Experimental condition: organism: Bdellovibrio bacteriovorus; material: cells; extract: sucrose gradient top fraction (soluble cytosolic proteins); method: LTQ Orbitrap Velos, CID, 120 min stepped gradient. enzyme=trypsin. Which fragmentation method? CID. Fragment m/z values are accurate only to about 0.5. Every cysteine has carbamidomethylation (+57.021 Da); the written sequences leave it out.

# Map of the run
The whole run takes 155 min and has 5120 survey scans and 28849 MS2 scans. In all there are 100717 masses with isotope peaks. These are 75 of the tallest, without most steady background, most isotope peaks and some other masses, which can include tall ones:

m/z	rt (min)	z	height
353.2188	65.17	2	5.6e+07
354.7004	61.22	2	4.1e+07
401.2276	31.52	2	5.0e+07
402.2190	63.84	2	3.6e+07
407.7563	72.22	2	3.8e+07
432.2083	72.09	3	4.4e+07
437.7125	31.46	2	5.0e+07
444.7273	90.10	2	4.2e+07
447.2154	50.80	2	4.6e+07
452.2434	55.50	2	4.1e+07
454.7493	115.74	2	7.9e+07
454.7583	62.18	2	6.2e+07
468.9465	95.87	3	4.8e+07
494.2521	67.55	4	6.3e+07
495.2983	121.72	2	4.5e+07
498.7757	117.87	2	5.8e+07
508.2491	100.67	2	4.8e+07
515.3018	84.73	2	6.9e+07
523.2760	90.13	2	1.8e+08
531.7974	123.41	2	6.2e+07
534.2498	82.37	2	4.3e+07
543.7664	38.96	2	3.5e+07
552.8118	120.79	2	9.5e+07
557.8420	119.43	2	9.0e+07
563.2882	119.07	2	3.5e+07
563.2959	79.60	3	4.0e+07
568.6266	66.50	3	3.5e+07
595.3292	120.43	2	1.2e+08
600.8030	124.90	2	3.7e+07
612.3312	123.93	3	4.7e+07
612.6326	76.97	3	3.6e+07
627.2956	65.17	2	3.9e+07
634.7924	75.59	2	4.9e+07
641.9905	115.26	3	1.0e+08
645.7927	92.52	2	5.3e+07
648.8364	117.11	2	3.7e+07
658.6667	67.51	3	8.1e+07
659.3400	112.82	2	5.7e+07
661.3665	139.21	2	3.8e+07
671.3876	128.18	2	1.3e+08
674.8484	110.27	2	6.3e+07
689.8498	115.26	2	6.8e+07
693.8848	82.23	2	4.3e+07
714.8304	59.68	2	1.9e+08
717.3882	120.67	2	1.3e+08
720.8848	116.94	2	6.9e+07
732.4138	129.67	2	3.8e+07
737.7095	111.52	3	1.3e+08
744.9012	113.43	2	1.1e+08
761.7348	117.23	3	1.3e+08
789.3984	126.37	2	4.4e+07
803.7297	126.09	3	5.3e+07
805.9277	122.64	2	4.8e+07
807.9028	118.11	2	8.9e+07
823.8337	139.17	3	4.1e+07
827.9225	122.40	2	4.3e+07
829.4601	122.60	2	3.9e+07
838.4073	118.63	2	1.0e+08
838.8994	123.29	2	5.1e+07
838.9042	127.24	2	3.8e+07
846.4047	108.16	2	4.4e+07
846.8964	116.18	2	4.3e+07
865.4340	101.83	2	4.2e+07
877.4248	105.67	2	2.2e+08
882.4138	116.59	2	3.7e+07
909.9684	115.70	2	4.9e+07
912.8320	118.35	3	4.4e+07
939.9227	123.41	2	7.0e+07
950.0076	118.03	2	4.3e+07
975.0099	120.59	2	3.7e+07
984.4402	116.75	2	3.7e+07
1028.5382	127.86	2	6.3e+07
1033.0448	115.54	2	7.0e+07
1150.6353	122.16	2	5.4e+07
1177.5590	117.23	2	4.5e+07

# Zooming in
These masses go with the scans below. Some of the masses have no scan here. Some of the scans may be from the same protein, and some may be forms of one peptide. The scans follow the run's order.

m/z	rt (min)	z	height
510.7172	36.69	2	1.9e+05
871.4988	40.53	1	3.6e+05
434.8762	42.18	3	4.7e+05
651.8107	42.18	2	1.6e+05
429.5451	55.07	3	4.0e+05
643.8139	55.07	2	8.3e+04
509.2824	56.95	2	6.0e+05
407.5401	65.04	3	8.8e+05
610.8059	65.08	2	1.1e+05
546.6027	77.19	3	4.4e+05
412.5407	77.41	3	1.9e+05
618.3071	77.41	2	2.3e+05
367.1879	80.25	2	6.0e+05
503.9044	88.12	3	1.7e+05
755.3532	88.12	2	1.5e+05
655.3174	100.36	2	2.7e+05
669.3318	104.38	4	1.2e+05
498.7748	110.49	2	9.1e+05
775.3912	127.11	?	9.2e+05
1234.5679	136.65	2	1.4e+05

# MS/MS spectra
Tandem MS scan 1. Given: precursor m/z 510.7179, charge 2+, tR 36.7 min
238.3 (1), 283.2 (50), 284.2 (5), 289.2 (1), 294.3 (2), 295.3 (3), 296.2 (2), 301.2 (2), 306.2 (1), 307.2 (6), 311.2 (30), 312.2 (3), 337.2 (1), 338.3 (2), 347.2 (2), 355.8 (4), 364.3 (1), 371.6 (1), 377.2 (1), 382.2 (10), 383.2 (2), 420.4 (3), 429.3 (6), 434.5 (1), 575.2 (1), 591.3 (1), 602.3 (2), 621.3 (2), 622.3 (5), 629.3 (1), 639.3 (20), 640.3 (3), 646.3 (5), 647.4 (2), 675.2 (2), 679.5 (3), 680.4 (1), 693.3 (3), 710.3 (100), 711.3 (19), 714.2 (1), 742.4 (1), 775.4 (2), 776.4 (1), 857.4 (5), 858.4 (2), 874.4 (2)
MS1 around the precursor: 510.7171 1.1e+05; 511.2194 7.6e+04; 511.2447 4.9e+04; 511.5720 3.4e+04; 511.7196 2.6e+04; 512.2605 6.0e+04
What each peak is:
y(2)+ +CK: 307.2
y(5)+ +QGM(+15.99): 639.3
y(6)+ +A: 710.3
y(6)++: 355.8
y(7)++ +F: 429.3
b(2)+ +YF: 311.2
b(3)+ +A: 382.2
y(5)-NH3+: 622.3
y(6)-NH3+: 693.3
a(2)+: 283.2
b(3)+ isotope: 383.2
y(5)+ isotope: 640.3
y(6)+ isotope: 711.3
What it could be:
1) YFAQGM(+15.99)CK [0.99]

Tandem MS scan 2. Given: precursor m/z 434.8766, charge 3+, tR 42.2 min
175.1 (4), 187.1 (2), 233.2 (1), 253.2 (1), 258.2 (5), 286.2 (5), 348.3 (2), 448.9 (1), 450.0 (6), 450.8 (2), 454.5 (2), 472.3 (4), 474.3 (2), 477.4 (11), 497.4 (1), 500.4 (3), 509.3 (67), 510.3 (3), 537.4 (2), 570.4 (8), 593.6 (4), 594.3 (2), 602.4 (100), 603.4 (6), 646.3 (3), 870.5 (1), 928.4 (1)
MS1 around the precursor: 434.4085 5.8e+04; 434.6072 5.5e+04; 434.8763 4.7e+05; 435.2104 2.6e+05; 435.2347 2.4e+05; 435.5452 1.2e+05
What each peak is:
y(4)+: 474.3
y(6)+ +GD: 646.3
y(8)+ +SH: 870.5
y(9)++ +M(+15.99): 509.3
y(10)++ +W: 602.4
b(2)+ +VW: 286.2
b(8)+: 928.4
y(9)-H2O++: 500.4
What it could be:
1) VWM(+15.99)SHGDVVEK [0.99]

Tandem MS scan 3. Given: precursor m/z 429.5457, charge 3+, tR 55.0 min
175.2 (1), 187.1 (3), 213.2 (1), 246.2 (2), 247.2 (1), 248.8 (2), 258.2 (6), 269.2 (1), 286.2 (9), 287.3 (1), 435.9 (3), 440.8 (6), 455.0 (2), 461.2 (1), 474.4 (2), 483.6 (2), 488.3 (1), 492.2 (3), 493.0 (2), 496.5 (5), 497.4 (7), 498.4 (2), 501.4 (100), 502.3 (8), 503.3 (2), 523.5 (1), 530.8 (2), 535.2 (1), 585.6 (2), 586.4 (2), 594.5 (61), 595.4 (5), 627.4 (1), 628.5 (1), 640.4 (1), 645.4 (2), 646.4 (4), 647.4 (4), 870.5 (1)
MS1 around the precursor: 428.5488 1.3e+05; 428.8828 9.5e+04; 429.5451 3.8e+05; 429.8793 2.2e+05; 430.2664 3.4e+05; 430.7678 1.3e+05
Relative to scan 2, the neutral mass is about 15.99 Da lighter. The peaks in common include that scan's b(2)+ and y(6)+. Shifted by that mass, divided by the ion's charge: scan 2's y(9)++ to 501.4, y(10)++ to 594.5.
What each peak is:
y(6)+: 646.4
y(8)++ +SH: 435.9
y(9)++ +M: 501.4
y(10)++ +W: 594.5
b(2)+ +VW: 286.2
y(9)-H2O++: 492.2
b(9)-H2O++: 497.4
What it could be:
1) VWMSHGDVVEK [0.99]

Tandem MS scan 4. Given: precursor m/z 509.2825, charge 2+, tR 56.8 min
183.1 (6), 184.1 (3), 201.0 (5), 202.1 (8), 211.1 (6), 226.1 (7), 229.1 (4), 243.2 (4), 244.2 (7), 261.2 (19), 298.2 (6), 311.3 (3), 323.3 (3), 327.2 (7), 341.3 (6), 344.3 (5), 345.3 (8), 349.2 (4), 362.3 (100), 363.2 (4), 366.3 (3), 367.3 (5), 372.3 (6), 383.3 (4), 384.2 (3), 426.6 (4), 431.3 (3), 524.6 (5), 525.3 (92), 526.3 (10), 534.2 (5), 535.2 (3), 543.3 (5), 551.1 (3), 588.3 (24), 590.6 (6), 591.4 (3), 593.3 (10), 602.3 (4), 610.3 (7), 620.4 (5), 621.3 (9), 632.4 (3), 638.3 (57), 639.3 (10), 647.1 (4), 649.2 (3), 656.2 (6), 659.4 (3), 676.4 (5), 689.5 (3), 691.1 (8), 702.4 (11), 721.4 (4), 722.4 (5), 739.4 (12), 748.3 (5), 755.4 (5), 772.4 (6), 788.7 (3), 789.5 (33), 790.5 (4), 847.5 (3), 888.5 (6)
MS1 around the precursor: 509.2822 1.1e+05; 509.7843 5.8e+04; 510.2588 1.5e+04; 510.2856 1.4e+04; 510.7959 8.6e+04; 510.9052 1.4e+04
What each peak is:
y(2)+ +NK: 261.2
y(3)+ +T: 362.3
y(5)+ +LI: 588.3
y(6)+ +N: 702.4
y(7)+ +S: 789.5
y(8)+ +V: 888.5
b(2)+ +EV: 229.1
b(5)+ +SNL: 543.3
b(6)+ +I: 656.2
y(2)-H2O+: 243.2
y(2)-NH3+: 244.2
y(3)-H2O+: 344.3
y(3)-NH3+: 345.3
y(7)-NH3+: 772.4
b(2)-H2O+: 211.1
b(3)-H2O+: 298.2
b(5)-H2O+: 525.3
b(6)-H2O+: 638.3
b(7)-H2O+: 739.4
a(2)+: 201.0
y(3)+ isotope: 363.2
y(7)+ isotope: 790.5
What it could be:
1) EVSNLITNK [0.99]

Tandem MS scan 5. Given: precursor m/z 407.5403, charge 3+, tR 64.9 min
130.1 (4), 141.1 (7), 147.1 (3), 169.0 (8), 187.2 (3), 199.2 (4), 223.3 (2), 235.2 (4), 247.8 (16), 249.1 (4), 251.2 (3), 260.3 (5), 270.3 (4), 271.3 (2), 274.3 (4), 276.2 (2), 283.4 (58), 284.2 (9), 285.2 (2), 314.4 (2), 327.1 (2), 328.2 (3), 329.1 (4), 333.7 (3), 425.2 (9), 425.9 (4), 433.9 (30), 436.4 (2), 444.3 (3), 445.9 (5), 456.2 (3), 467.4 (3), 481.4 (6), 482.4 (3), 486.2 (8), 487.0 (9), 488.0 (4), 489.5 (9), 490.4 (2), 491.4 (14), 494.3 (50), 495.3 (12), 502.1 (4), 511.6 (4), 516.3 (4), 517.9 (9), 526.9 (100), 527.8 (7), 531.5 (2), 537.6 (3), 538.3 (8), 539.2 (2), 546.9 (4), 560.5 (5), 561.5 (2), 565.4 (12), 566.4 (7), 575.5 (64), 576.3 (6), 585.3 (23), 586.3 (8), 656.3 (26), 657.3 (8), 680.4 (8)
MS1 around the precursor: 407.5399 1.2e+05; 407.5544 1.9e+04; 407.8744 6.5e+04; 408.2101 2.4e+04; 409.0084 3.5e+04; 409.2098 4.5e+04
What each peak is:
y(1)+ +K: 147.1
y(4)+ +PHI: 494.3
y(4)++: 247.8
y(5)+ +A: 565.4
y(5)++: 283.4
y(6)+ +D: 680.4
y(7)++ +W: 433.9
y(8)++ +D: 491.4
y(9)++ +A: 526.9
y(10)++ +P: 575.5
b(2)+ +AP: 169.0
b(6)+: 656.3
y(9)-H2O++: 517.9
a(2)+: 141.1
y(4)+ isotope: 495.3
b(6)+ isotope: 657.3
What it could be:
1) APADWDAPHIK [0.99]

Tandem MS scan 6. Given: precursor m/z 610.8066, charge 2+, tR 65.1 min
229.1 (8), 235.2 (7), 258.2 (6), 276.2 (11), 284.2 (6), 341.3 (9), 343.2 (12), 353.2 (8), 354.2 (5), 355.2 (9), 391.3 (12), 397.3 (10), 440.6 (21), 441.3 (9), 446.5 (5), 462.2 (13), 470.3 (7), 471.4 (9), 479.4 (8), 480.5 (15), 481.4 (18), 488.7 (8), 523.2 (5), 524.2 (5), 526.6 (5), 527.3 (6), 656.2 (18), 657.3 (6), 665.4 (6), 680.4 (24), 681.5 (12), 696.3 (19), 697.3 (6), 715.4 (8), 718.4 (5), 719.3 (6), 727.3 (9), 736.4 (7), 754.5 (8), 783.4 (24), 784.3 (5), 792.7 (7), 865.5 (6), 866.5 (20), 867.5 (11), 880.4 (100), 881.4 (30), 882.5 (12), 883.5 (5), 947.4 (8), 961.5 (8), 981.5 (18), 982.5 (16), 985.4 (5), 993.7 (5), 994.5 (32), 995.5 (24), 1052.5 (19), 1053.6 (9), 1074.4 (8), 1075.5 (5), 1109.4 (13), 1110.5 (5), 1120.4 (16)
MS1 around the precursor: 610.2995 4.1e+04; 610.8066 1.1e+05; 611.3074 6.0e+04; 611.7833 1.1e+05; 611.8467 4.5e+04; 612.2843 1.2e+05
What each peak is:
y(3)+ +HIK: 397.3
y(6)+ +DAP: 680.4
y(7)+ +W: 866.5
y(8)+ +D: 981.5
y(9)+ +A: 1052.5
b(4)+: 355.2
b(6)+ +WD: 656.2
b(7)+ +A: 727.3
b(9)+ +PH: 961.5
b(9)++: 481.4
b(10)+ +I: 1074.4
b(5)-H2O+: 523.2
b(5)-NH3+: 524.2
b(6)+ isotope: 657.3
y(6)+ isotope: 681.5
y(7)+ isotope: 867.5
y(9)+ isotope: 1053.6
b(10)+ isotope: 1075.5
What it could be:
1) APADWDAPHIK [0.99]

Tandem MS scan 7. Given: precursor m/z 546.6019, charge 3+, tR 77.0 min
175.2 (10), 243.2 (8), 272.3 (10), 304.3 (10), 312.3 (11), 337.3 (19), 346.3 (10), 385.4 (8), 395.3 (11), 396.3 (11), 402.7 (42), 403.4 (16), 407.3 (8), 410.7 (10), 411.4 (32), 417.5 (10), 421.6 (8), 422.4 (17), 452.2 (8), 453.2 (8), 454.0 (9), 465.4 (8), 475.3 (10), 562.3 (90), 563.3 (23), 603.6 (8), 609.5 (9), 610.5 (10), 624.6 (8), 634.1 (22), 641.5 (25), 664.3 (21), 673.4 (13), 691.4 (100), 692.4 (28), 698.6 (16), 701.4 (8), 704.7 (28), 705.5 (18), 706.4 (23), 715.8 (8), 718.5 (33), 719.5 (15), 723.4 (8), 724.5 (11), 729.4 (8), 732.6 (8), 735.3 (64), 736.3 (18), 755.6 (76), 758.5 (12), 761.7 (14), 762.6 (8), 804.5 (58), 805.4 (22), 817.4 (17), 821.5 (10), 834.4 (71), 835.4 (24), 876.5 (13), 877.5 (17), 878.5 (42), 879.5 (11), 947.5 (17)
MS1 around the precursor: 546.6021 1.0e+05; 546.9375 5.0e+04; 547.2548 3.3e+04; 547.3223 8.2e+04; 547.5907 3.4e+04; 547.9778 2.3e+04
What each peak is:
y(1)+ +R: 175.2
y(2)+ +H: 312.3
y(3)+ +Y: 475.3
y(4)+ +S: 562.3
y(5)+ +E: 691.4
y(5)++: 346.3
y(6)+ +L: 804.5
y(6)++: 402.7
y(7)++ +V: 452.2
y(10)++ +YEA: 634.1
y(11)++ +E: 698.6
y(12)++ +N: 755.6
b(2)+ +KN: 243.2
b(5)+ +EYE: 664.3
b(6)+ +A: 735.3
b(7)+ +V: 834.4
b(8)+ +L: 947.5
b(12)++: 732.6
y(5)-H2O+: 673.4
b(8)-H2O++: 465.4
b(12)-H2O++: 723.4
y(4)+ isotope: 563.3
y(5)+ isotope: 692.4
b(6)+ isotope: 736.3
y(6)+ isotope: 805.4
b(7)+ isotope: 835.4
What it could be:
1) KNEYEAVLESYHR [0.99]

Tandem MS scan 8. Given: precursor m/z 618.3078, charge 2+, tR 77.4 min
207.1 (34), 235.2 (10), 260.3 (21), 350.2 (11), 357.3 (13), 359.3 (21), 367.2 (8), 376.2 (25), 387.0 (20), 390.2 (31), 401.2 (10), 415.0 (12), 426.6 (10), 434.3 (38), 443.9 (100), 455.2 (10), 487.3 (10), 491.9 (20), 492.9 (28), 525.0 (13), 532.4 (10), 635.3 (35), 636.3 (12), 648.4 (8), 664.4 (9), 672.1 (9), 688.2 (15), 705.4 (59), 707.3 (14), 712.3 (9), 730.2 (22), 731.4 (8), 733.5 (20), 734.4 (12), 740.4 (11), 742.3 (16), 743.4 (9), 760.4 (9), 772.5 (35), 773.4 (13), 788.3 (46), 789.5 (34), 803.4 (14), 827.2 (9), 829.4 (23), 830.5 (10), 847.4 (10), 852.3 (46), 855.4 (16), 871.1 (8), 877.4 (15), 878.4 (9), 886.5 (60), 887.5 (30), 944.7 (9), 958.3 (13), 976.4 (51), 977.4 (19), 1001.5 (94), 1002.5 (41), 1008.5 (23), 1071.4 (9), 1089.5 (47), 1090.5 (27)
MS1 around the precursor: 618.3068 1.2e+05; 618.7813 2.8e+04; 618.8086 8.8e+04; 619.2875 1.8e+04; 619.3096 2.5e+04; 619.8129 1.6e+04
What each peak is:
y(2)+ +LK: 260.3
y(3)+ +V: 359.3
y(5)+ +EF: 635.3
y(6)+ +H: 772.5
y(7)+ +G: 829.4
y(8)+ +G: 886.5
y(8)++: 443.9
y(9)+ +D: 1001.5
b(2)+ +SF: 235.2
b(3)+ +D: 350.2
b(7)+: 730.2
b(8)+ +F: 877.4
b(9)+ +V: 976.4
b(10)+ +L: 1089.5
b(7)-H2O+: 712.3
b(9)-H2O+: 958.3
b(10)-H2O+: 1071.4
a(2)+: 207.1
y(5)+ isotope: 636.3
b(7)+ isotope: 731.4
y(6)+ isotope: 773.4
y(7)+ isotope: 830.5
b(8)+ isotope: 878.4
y(8)+ isotope: 887.5
b(9)+ isotope: 977.4
y(9)+ isotope: 1002.5
b(10)+ isotope: 1090.5
What it could be:
1) SFDGGHEFVLK [0.99]

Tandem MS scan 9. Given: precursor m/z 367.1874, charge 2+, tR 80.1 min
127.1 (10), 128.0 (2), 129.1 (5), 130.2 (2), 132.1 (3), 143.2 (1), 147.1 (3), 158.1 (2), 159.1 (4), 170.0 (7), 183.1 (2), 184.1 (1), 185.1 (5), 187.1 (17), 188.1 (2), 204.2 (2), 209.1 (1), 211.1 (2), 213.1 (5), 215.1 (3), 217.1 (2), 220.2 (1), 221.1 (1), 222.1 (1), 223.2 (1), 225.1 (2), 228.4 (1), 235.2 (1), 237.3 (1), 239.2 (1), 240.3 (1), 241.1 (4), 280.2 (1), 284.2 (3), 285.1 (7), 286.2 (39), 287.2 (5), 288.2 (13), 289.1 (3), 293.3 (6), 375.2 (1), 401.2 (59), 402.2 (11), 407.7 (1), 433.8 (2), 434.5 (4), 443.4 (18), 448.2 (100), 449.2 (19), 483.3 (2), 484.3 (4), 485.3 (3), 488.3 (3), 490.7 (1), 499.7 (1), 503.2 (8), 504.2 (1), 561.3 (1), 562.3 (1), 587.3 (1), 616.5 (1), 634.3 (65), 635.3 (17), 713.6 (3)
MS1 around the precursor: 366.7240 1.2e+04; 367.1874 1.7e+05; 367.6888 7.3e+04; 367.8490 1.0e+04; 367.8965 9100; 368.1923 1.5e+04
What each peak is: none made
What it could be: no reliable match

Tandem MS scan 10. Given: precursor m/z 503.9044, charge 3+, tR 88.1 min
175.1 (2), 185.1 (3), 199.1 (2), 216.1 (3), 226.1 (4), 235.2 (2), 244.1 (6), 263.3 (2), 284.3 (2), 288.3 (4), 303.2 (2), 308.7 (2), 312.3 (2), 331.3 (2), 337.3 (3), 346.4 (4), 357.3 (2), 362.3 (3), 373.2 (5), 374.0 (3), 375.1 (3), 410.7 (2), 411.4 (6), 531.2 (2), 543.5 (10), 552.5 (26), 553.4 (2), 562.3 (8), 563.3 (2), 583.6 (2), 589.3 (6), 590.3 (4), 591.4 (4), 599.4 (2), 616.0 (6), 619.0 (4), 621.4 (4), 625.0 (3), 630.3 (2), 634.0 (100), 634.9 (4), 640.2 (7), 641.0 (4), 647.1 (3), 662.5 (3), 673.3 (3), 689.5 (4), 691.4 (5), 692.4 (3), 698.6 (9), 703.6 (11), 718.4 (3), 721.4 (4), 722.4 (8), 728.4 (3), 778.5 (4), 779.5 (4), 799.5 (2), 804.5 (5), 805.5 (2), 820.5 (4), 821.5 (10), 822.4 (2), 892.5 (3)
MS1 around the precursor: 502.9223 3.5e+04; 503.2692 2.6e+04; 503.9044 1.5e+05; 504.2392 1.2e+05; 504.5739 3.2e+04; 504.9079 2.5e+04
Relative to scan 7, the neutral mass is about 128.09 Da lighter. Recurring here: scan 7's y(1)+, y(2)+, y(4)+, y(5)+, y(6)+, y(10)++ and y(11)++.
What each peak is:
y(1)+ +R: 175.1
y(2)+ +H: 312.3
y(4)+ +SY: 562.3
y(5)+ +E: 691.4
y(6)+ +L: 804.5
y(9)++ +EAV: 552.5
y(10)++ +Y: 634.0
y(11)++ +E: 698.6
b(2)+ +NE: 244.1
y(5)-H2O+: 673.3
y(9)-H2O++: 543.5
b(2)-H2O+: 226.1
b(5)-H2O+: 589.3
a(2)+: 216.1
y(4)+ isotope: 563.3
y(5)+ isotope: 692.4
y(6)+ isotope: 805.5
What it could be:
1) NEYEAVLESYHR [0.99]

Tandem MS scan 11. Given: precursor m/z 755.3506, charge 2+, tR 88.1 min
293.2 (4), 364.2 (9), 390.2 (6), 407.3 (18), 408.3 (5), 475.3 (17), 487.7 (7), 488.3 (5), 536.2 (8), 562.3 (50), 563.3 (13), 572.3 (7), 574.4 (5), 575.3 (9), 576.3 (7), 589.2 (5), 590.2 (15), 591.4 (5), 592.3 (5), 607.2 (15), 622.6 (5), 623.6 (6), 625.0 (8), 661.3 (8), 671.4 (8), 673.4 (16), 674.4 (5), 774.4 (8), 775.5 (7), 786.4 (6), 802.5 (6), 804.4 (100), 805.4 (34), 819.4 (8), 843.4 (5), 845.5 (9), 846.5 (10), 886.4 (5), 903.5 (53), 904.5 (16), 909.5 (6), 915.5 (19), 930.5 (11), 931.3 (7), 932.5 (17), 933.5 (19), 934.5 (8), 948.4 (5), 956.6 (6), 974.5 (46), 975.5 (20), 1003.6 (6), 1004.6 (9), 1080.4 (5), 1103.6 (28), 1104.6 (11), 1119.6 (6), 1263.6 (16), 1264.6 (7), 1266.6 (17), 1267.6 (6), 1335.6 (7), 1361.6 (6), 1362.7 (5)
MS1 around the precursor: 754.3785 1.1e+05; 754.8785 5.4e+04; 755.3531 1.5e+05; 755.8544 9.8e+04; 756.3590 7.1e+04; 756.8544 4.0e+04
Against scan 7, this peptide measures about 128.10 Da lighter. The peaks in common include that scan's y(3)+, y(4)+ and y(6)+. Moved by the same mass: scan 7's b(5)+ to 536.2 (b(4)+ here), b(6)+ to 607.2 (b(5)+ here), b(8)+ to 819.4 (b(7)+ here).
What each peak is:
y(3)+ +YHR: 475.3
y(4)+ +S: 562.3
y(6)+ +LE: 804.4
y(7)+ +V: 903.5
y(8)+ +A: 974.5
y(8)++: 487.7
y(9)+ +E: 1103.6
y(10)+ +Y: 1266.6
b(3)+ +NEY: 407.3
b(4)+ +E: 536.2
b(5)+ +A: 607.2
b(7)+ +VL: 819.4
b(8)+ +E: 948.4
b(11)+ +SYH: 1335.6
y(5)-H2O+: 673.4
y(6)-H2O+: 786.4
y(7)-NH3+: 886.4
y(8)-H2O+: 956.6
b(3)-NH3+: 390.2
b(5)-H2O+: 589.2
b(5)-NH3+: 590.2
b(7)-NH3+: 802.5
b(8)-H2O+: 930.5
b(3)+ isotope: 408.3
y(4)+ isotope: 563.3
b(5)-NH3+ isotope: 591.4
y(6)+ isotope: 805.4
y(7)+ isotope: 904.5
y(8)+ isotope: 975.5
y(9)+ isotope: 1104.6
y(10)+ isotope: 1267.6
What it could be:
1) NEYEAVLESYHR [0.99]

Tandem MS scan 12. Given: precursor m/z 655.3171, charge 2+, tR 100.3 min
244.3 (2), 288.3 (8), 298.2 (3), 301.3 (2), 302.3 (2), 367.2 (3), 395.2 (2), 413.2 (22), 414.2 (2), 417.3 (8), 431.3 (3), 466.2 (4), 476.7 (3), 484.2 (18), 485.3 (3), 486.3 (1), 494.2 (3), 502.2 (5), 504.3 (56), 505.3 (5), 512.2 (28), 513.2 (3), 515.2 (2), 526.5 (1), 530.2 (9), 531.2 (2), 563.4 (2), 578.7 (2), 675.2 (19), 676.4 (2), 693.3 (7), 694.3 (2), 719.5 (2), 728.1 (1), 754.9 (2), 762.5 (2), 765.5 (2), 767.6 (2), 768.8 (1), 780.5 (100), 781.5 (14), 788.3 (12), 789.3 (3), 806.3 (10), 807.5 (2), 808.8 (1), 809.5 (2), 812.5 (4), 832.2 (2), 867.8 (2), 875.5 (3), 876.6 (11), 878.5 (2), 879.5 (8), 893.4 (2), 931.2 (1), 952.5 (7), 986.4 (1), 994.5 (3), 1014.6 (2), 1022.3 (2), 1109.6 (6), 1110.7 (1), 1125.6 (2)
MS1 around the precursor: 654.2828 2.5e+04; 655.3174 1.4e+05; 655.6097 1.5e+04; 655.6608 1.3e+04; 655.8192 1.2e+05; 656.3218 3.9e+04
What each peak is:
y(2)+ +LR: 288.3
y(3)+ +E: 417.3
y(4)+ +S: 504.3
y(6)+ +YI: 780.5
y(7)+ +V: 879.5
y(8)+ +D: 994.5
y(9)+ +D: 1109.6
b(4)+: 431.3
b(5)+ +V: 530.2
b(6)+ +Y: 693.3
b(7)+ +I: 806.3
b(8)+ +S: 893.4
b(3)-H2O+: 298.2
b(4)-H2O+: 413.2
b(5)-H2O+: 512.2
b(6)-H2O+: 675.2
b(7)-H2O+: 788.3
b(8)-H2O+: 875.5
a(5)+: 502.2
b(4)-H2O+ isotope: 414.2
y(4)+ isotope: 505.3
b(5)-H2O+ isotope: 513.2
b(5)+ isotope: 531.2
b(6)-H2O+ isotope: 676.4
b(6)+ isotope: 694.3
y(6)+ isotope: 781.5
b(7)-H2O+ isotope: 789.3
b(7)+ isotope: 807.5
y(9)+ isotope: 1110.7
What it could be:
1) EADDVYISELR [0.99]

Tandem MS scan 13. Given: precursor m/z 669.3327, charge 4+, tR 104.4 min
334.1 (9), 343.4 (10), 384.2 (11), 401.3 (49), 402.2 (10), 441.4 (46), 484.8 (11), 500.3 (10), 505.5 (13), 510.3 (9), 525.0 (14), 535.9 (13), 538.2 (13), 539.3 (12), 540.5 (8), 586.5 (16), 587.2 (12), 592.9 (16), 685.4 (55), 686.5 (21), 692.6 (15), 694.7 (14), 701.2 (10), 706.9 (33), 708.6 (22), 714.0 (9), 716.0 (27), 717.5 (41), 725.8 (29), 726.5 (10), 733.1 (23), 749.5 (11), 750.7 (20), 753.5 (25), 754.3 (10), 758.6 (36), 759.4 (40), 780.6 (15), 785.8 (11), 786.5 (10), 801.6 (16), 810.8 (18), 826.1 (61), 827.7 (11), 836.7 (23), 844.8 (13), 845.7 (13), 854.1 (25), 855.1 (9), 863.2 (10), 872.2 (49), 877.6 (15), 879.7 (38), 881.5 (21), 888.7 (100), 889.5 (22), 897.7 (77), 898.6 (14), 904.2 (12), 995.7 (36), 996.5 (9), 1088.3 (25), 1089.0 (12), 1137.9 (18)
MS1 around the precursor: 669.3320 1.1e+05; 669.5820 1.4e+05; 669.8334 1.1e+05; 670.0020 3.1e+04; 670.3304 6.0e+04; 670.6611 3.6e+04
What each peak is:
y(3)+ +PER: 401.3
y(4)+ +V: 500.3
y(6)+ +QG: 685.4
y(6)++: 343.4
y(8)+ +PV: 881.5
y(8)++: 441.4
b(6)+: 786.5
b(9)++ +GLN: 535.9
b(12)++ +YVT: 717.5
b(13)++ +W: 810.8
b(14)++ +S: 854.1
b(15)++ +S: 897.7
b(17)++ +PV: 995.7
b(18)+++ +Q: 706.9
b(19)++ +G: 1088.3
b(20)++ +V: 1137.9
b(15)-H2O++: 888.7
y(3)+ isotope: 402.2
y(6)+ isotope: 686.5
What it could be:
1) AEHREYGLNYVTWSSPVQGVPER [0.90]

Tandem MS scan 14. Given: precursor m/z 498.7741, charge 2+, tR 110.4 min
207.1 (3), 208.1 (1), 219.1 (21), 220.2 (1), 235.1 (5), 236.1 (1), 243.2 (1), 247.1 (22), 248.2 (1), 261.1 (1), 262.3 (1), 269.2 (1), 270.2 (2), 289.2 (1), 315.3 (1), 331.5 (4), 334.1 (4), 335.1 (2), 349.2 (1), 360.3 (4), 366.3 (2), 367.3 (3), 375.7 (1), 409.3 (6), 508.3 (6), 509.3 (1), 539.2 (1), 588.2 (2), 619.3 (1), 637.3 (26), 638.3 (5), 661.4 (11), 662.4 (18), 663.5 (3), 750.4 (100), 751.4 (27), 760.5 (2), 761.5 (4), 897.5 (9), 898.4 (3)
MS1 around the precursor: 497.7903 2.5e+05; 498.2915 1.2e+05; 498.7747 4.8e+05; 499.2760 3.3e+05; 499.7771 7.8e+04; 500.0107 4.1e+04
What each peak is:
y(3)+ +FDK: 409.3
y(4)+ +V: 508.3
y(5)+ +E: 637.3
y(6)+ +I: 750.4
y(7)+ +F: 897.5
b(2)+ +VF: 247.1
b(3)+ +I: 360.3
b(5)+ +EV: 588.2
a(2)+: 219.1
y(4)+ isotope: 509.3
y(5)+ isotope: 638.3
y(6)+ isotope: 751.4
y(7)+ isotope: 898.4
What it could be:
1) VFIEVFDK [0.99]

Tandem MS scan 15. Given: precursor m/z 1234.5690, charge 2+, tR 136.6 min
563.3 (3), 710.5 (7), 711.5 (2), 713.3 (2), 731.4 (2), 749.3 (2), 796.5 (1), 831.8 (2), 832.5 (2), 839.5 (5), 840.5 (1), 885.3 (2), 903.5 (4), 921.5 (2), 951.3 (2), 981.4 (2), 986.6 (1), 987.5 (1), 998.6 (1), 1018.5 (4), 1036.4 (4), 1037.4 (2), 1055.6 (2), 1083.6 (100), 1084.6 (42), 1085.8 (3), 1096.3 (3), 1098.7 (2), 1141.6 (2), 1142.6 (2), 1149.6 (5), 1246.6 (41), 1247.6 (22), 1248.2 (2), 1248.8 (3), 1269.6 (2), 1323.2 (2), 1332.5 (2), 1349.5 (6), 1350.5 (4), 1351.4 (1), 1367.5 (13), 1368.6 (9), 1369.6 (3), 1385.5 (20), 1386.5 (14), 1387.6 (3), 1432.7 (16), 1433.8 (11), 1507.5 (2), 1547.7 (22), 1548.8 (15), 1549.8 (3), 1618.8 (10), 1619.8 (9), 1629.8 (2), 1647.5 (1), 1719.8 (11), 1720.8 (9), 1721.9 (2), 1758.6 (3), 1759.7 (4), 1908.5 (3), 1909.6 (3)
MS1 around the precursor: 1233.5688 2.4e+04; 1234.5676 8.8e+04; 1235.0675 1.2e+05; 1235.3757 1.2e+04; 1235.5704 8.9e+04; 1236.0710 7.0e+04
What each peak is:
y(4)+: 563.3
y(5)+ +F: 710.5
y(6)+ +E: 839.5
y(8)+ +PF: 1083.6
y(9)+ +Y: 1246.6
y(10)+ +W: 1432.7
y(11)+ +D: 1547.7
y(12)+ +A: 1618.8
y(13)+ +T: 1719.8
y(19)++: 1149.6
b(8)+: 749.3
b(10)+ +TA: 921.5
b(11)+ +D: 1036.4
b(13)+ +WY: 1385.5
b(16)+ +PFE: 1758.6
b(9)-H2O+: 832.5
b(10)-H2O+: 903.5
b(11)-H2O+: 1018.5
b(13)-H2O+: 1367.5
y(5)+ isotope: 711.5
y(6)+ isotope: 840.5
b(11)+ isotope: 1037.4
y(8)+ isotope: 1084.6
y(9)+ isotope: 1247.6
b(13)-H2O+ isotope: 1368.6
b(13)+ isotope: 1386.5
y(10)+ isotope: 1433.8
y(11)+ isotope: 1548.8
y(12)+ isotope: 1619.8
y(13)+ isotope: 1720.8
b(16)+ isotope: 1759.7
What it could be:
1) AVTSSDGMTADWYPFEFQFLR [0.99]

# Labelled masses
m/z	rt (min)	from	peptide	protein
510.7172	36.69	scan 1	YFAQGM(+15.99)CK	guaA
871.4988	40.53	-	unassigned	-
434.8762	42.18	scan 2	VWM(+15.99)SHGDVVEK	guaA
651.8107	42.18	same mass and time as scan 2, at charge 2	VWM(+15.99)SHGDVVEK	guaA
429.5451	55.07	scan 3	VWMSHGDVVEK	guaA
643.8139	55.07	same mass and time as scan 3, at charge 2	VWMSHGDVVEK	guaA
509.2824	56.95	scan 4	EVSNLITNK	guaA
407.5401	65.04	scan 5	APADWDAPHIK	guaA
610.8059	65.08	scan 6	APADWDAPHIK	guaA
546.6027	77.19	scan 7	KNEYEAVLESYHR	guaA
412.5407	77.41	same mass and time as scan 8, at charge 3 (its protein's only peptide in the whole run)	SFDGGHEFVLK	ABC-type organic solvent transport system ATP-binding protein (Q6MIN2) (rests on one peptide)
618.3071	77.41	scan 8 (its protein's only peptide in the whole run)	SFDGGHEFVLK	ABC-type organic solvent transport system ATP-binding protein (Q6MIN2) (rests on one peptide)
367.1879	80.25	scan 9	unassigned	-
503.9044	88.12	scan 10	NEYEAVLESYHR	guaA
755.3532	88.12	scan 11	NEYEAVLESYHR	guaA
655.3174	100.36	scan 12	EADDVYISELR	guaA
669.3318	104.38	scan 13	AEHREYGLNYVTWSSPVQGVPER	guaA
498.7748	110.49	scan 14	VFIEVFDK	guaA
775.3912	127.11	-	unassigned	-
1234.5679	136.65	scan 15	AVTSSDGMTADWYPFEFQFLR	guaA

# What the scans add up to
- Scans 1, 2, 3, 4, 5, 6, 7, 10, 11, 12, 13, 14 and 15: 10 peptides of GMP synthase [glutamine-hydrolyzing] (guaA, Q6MLD2). These scans cover residues 97-119, 122-132, 177-195, 250-262, 296-303, 407-417 and 455-484 of its 506 residues.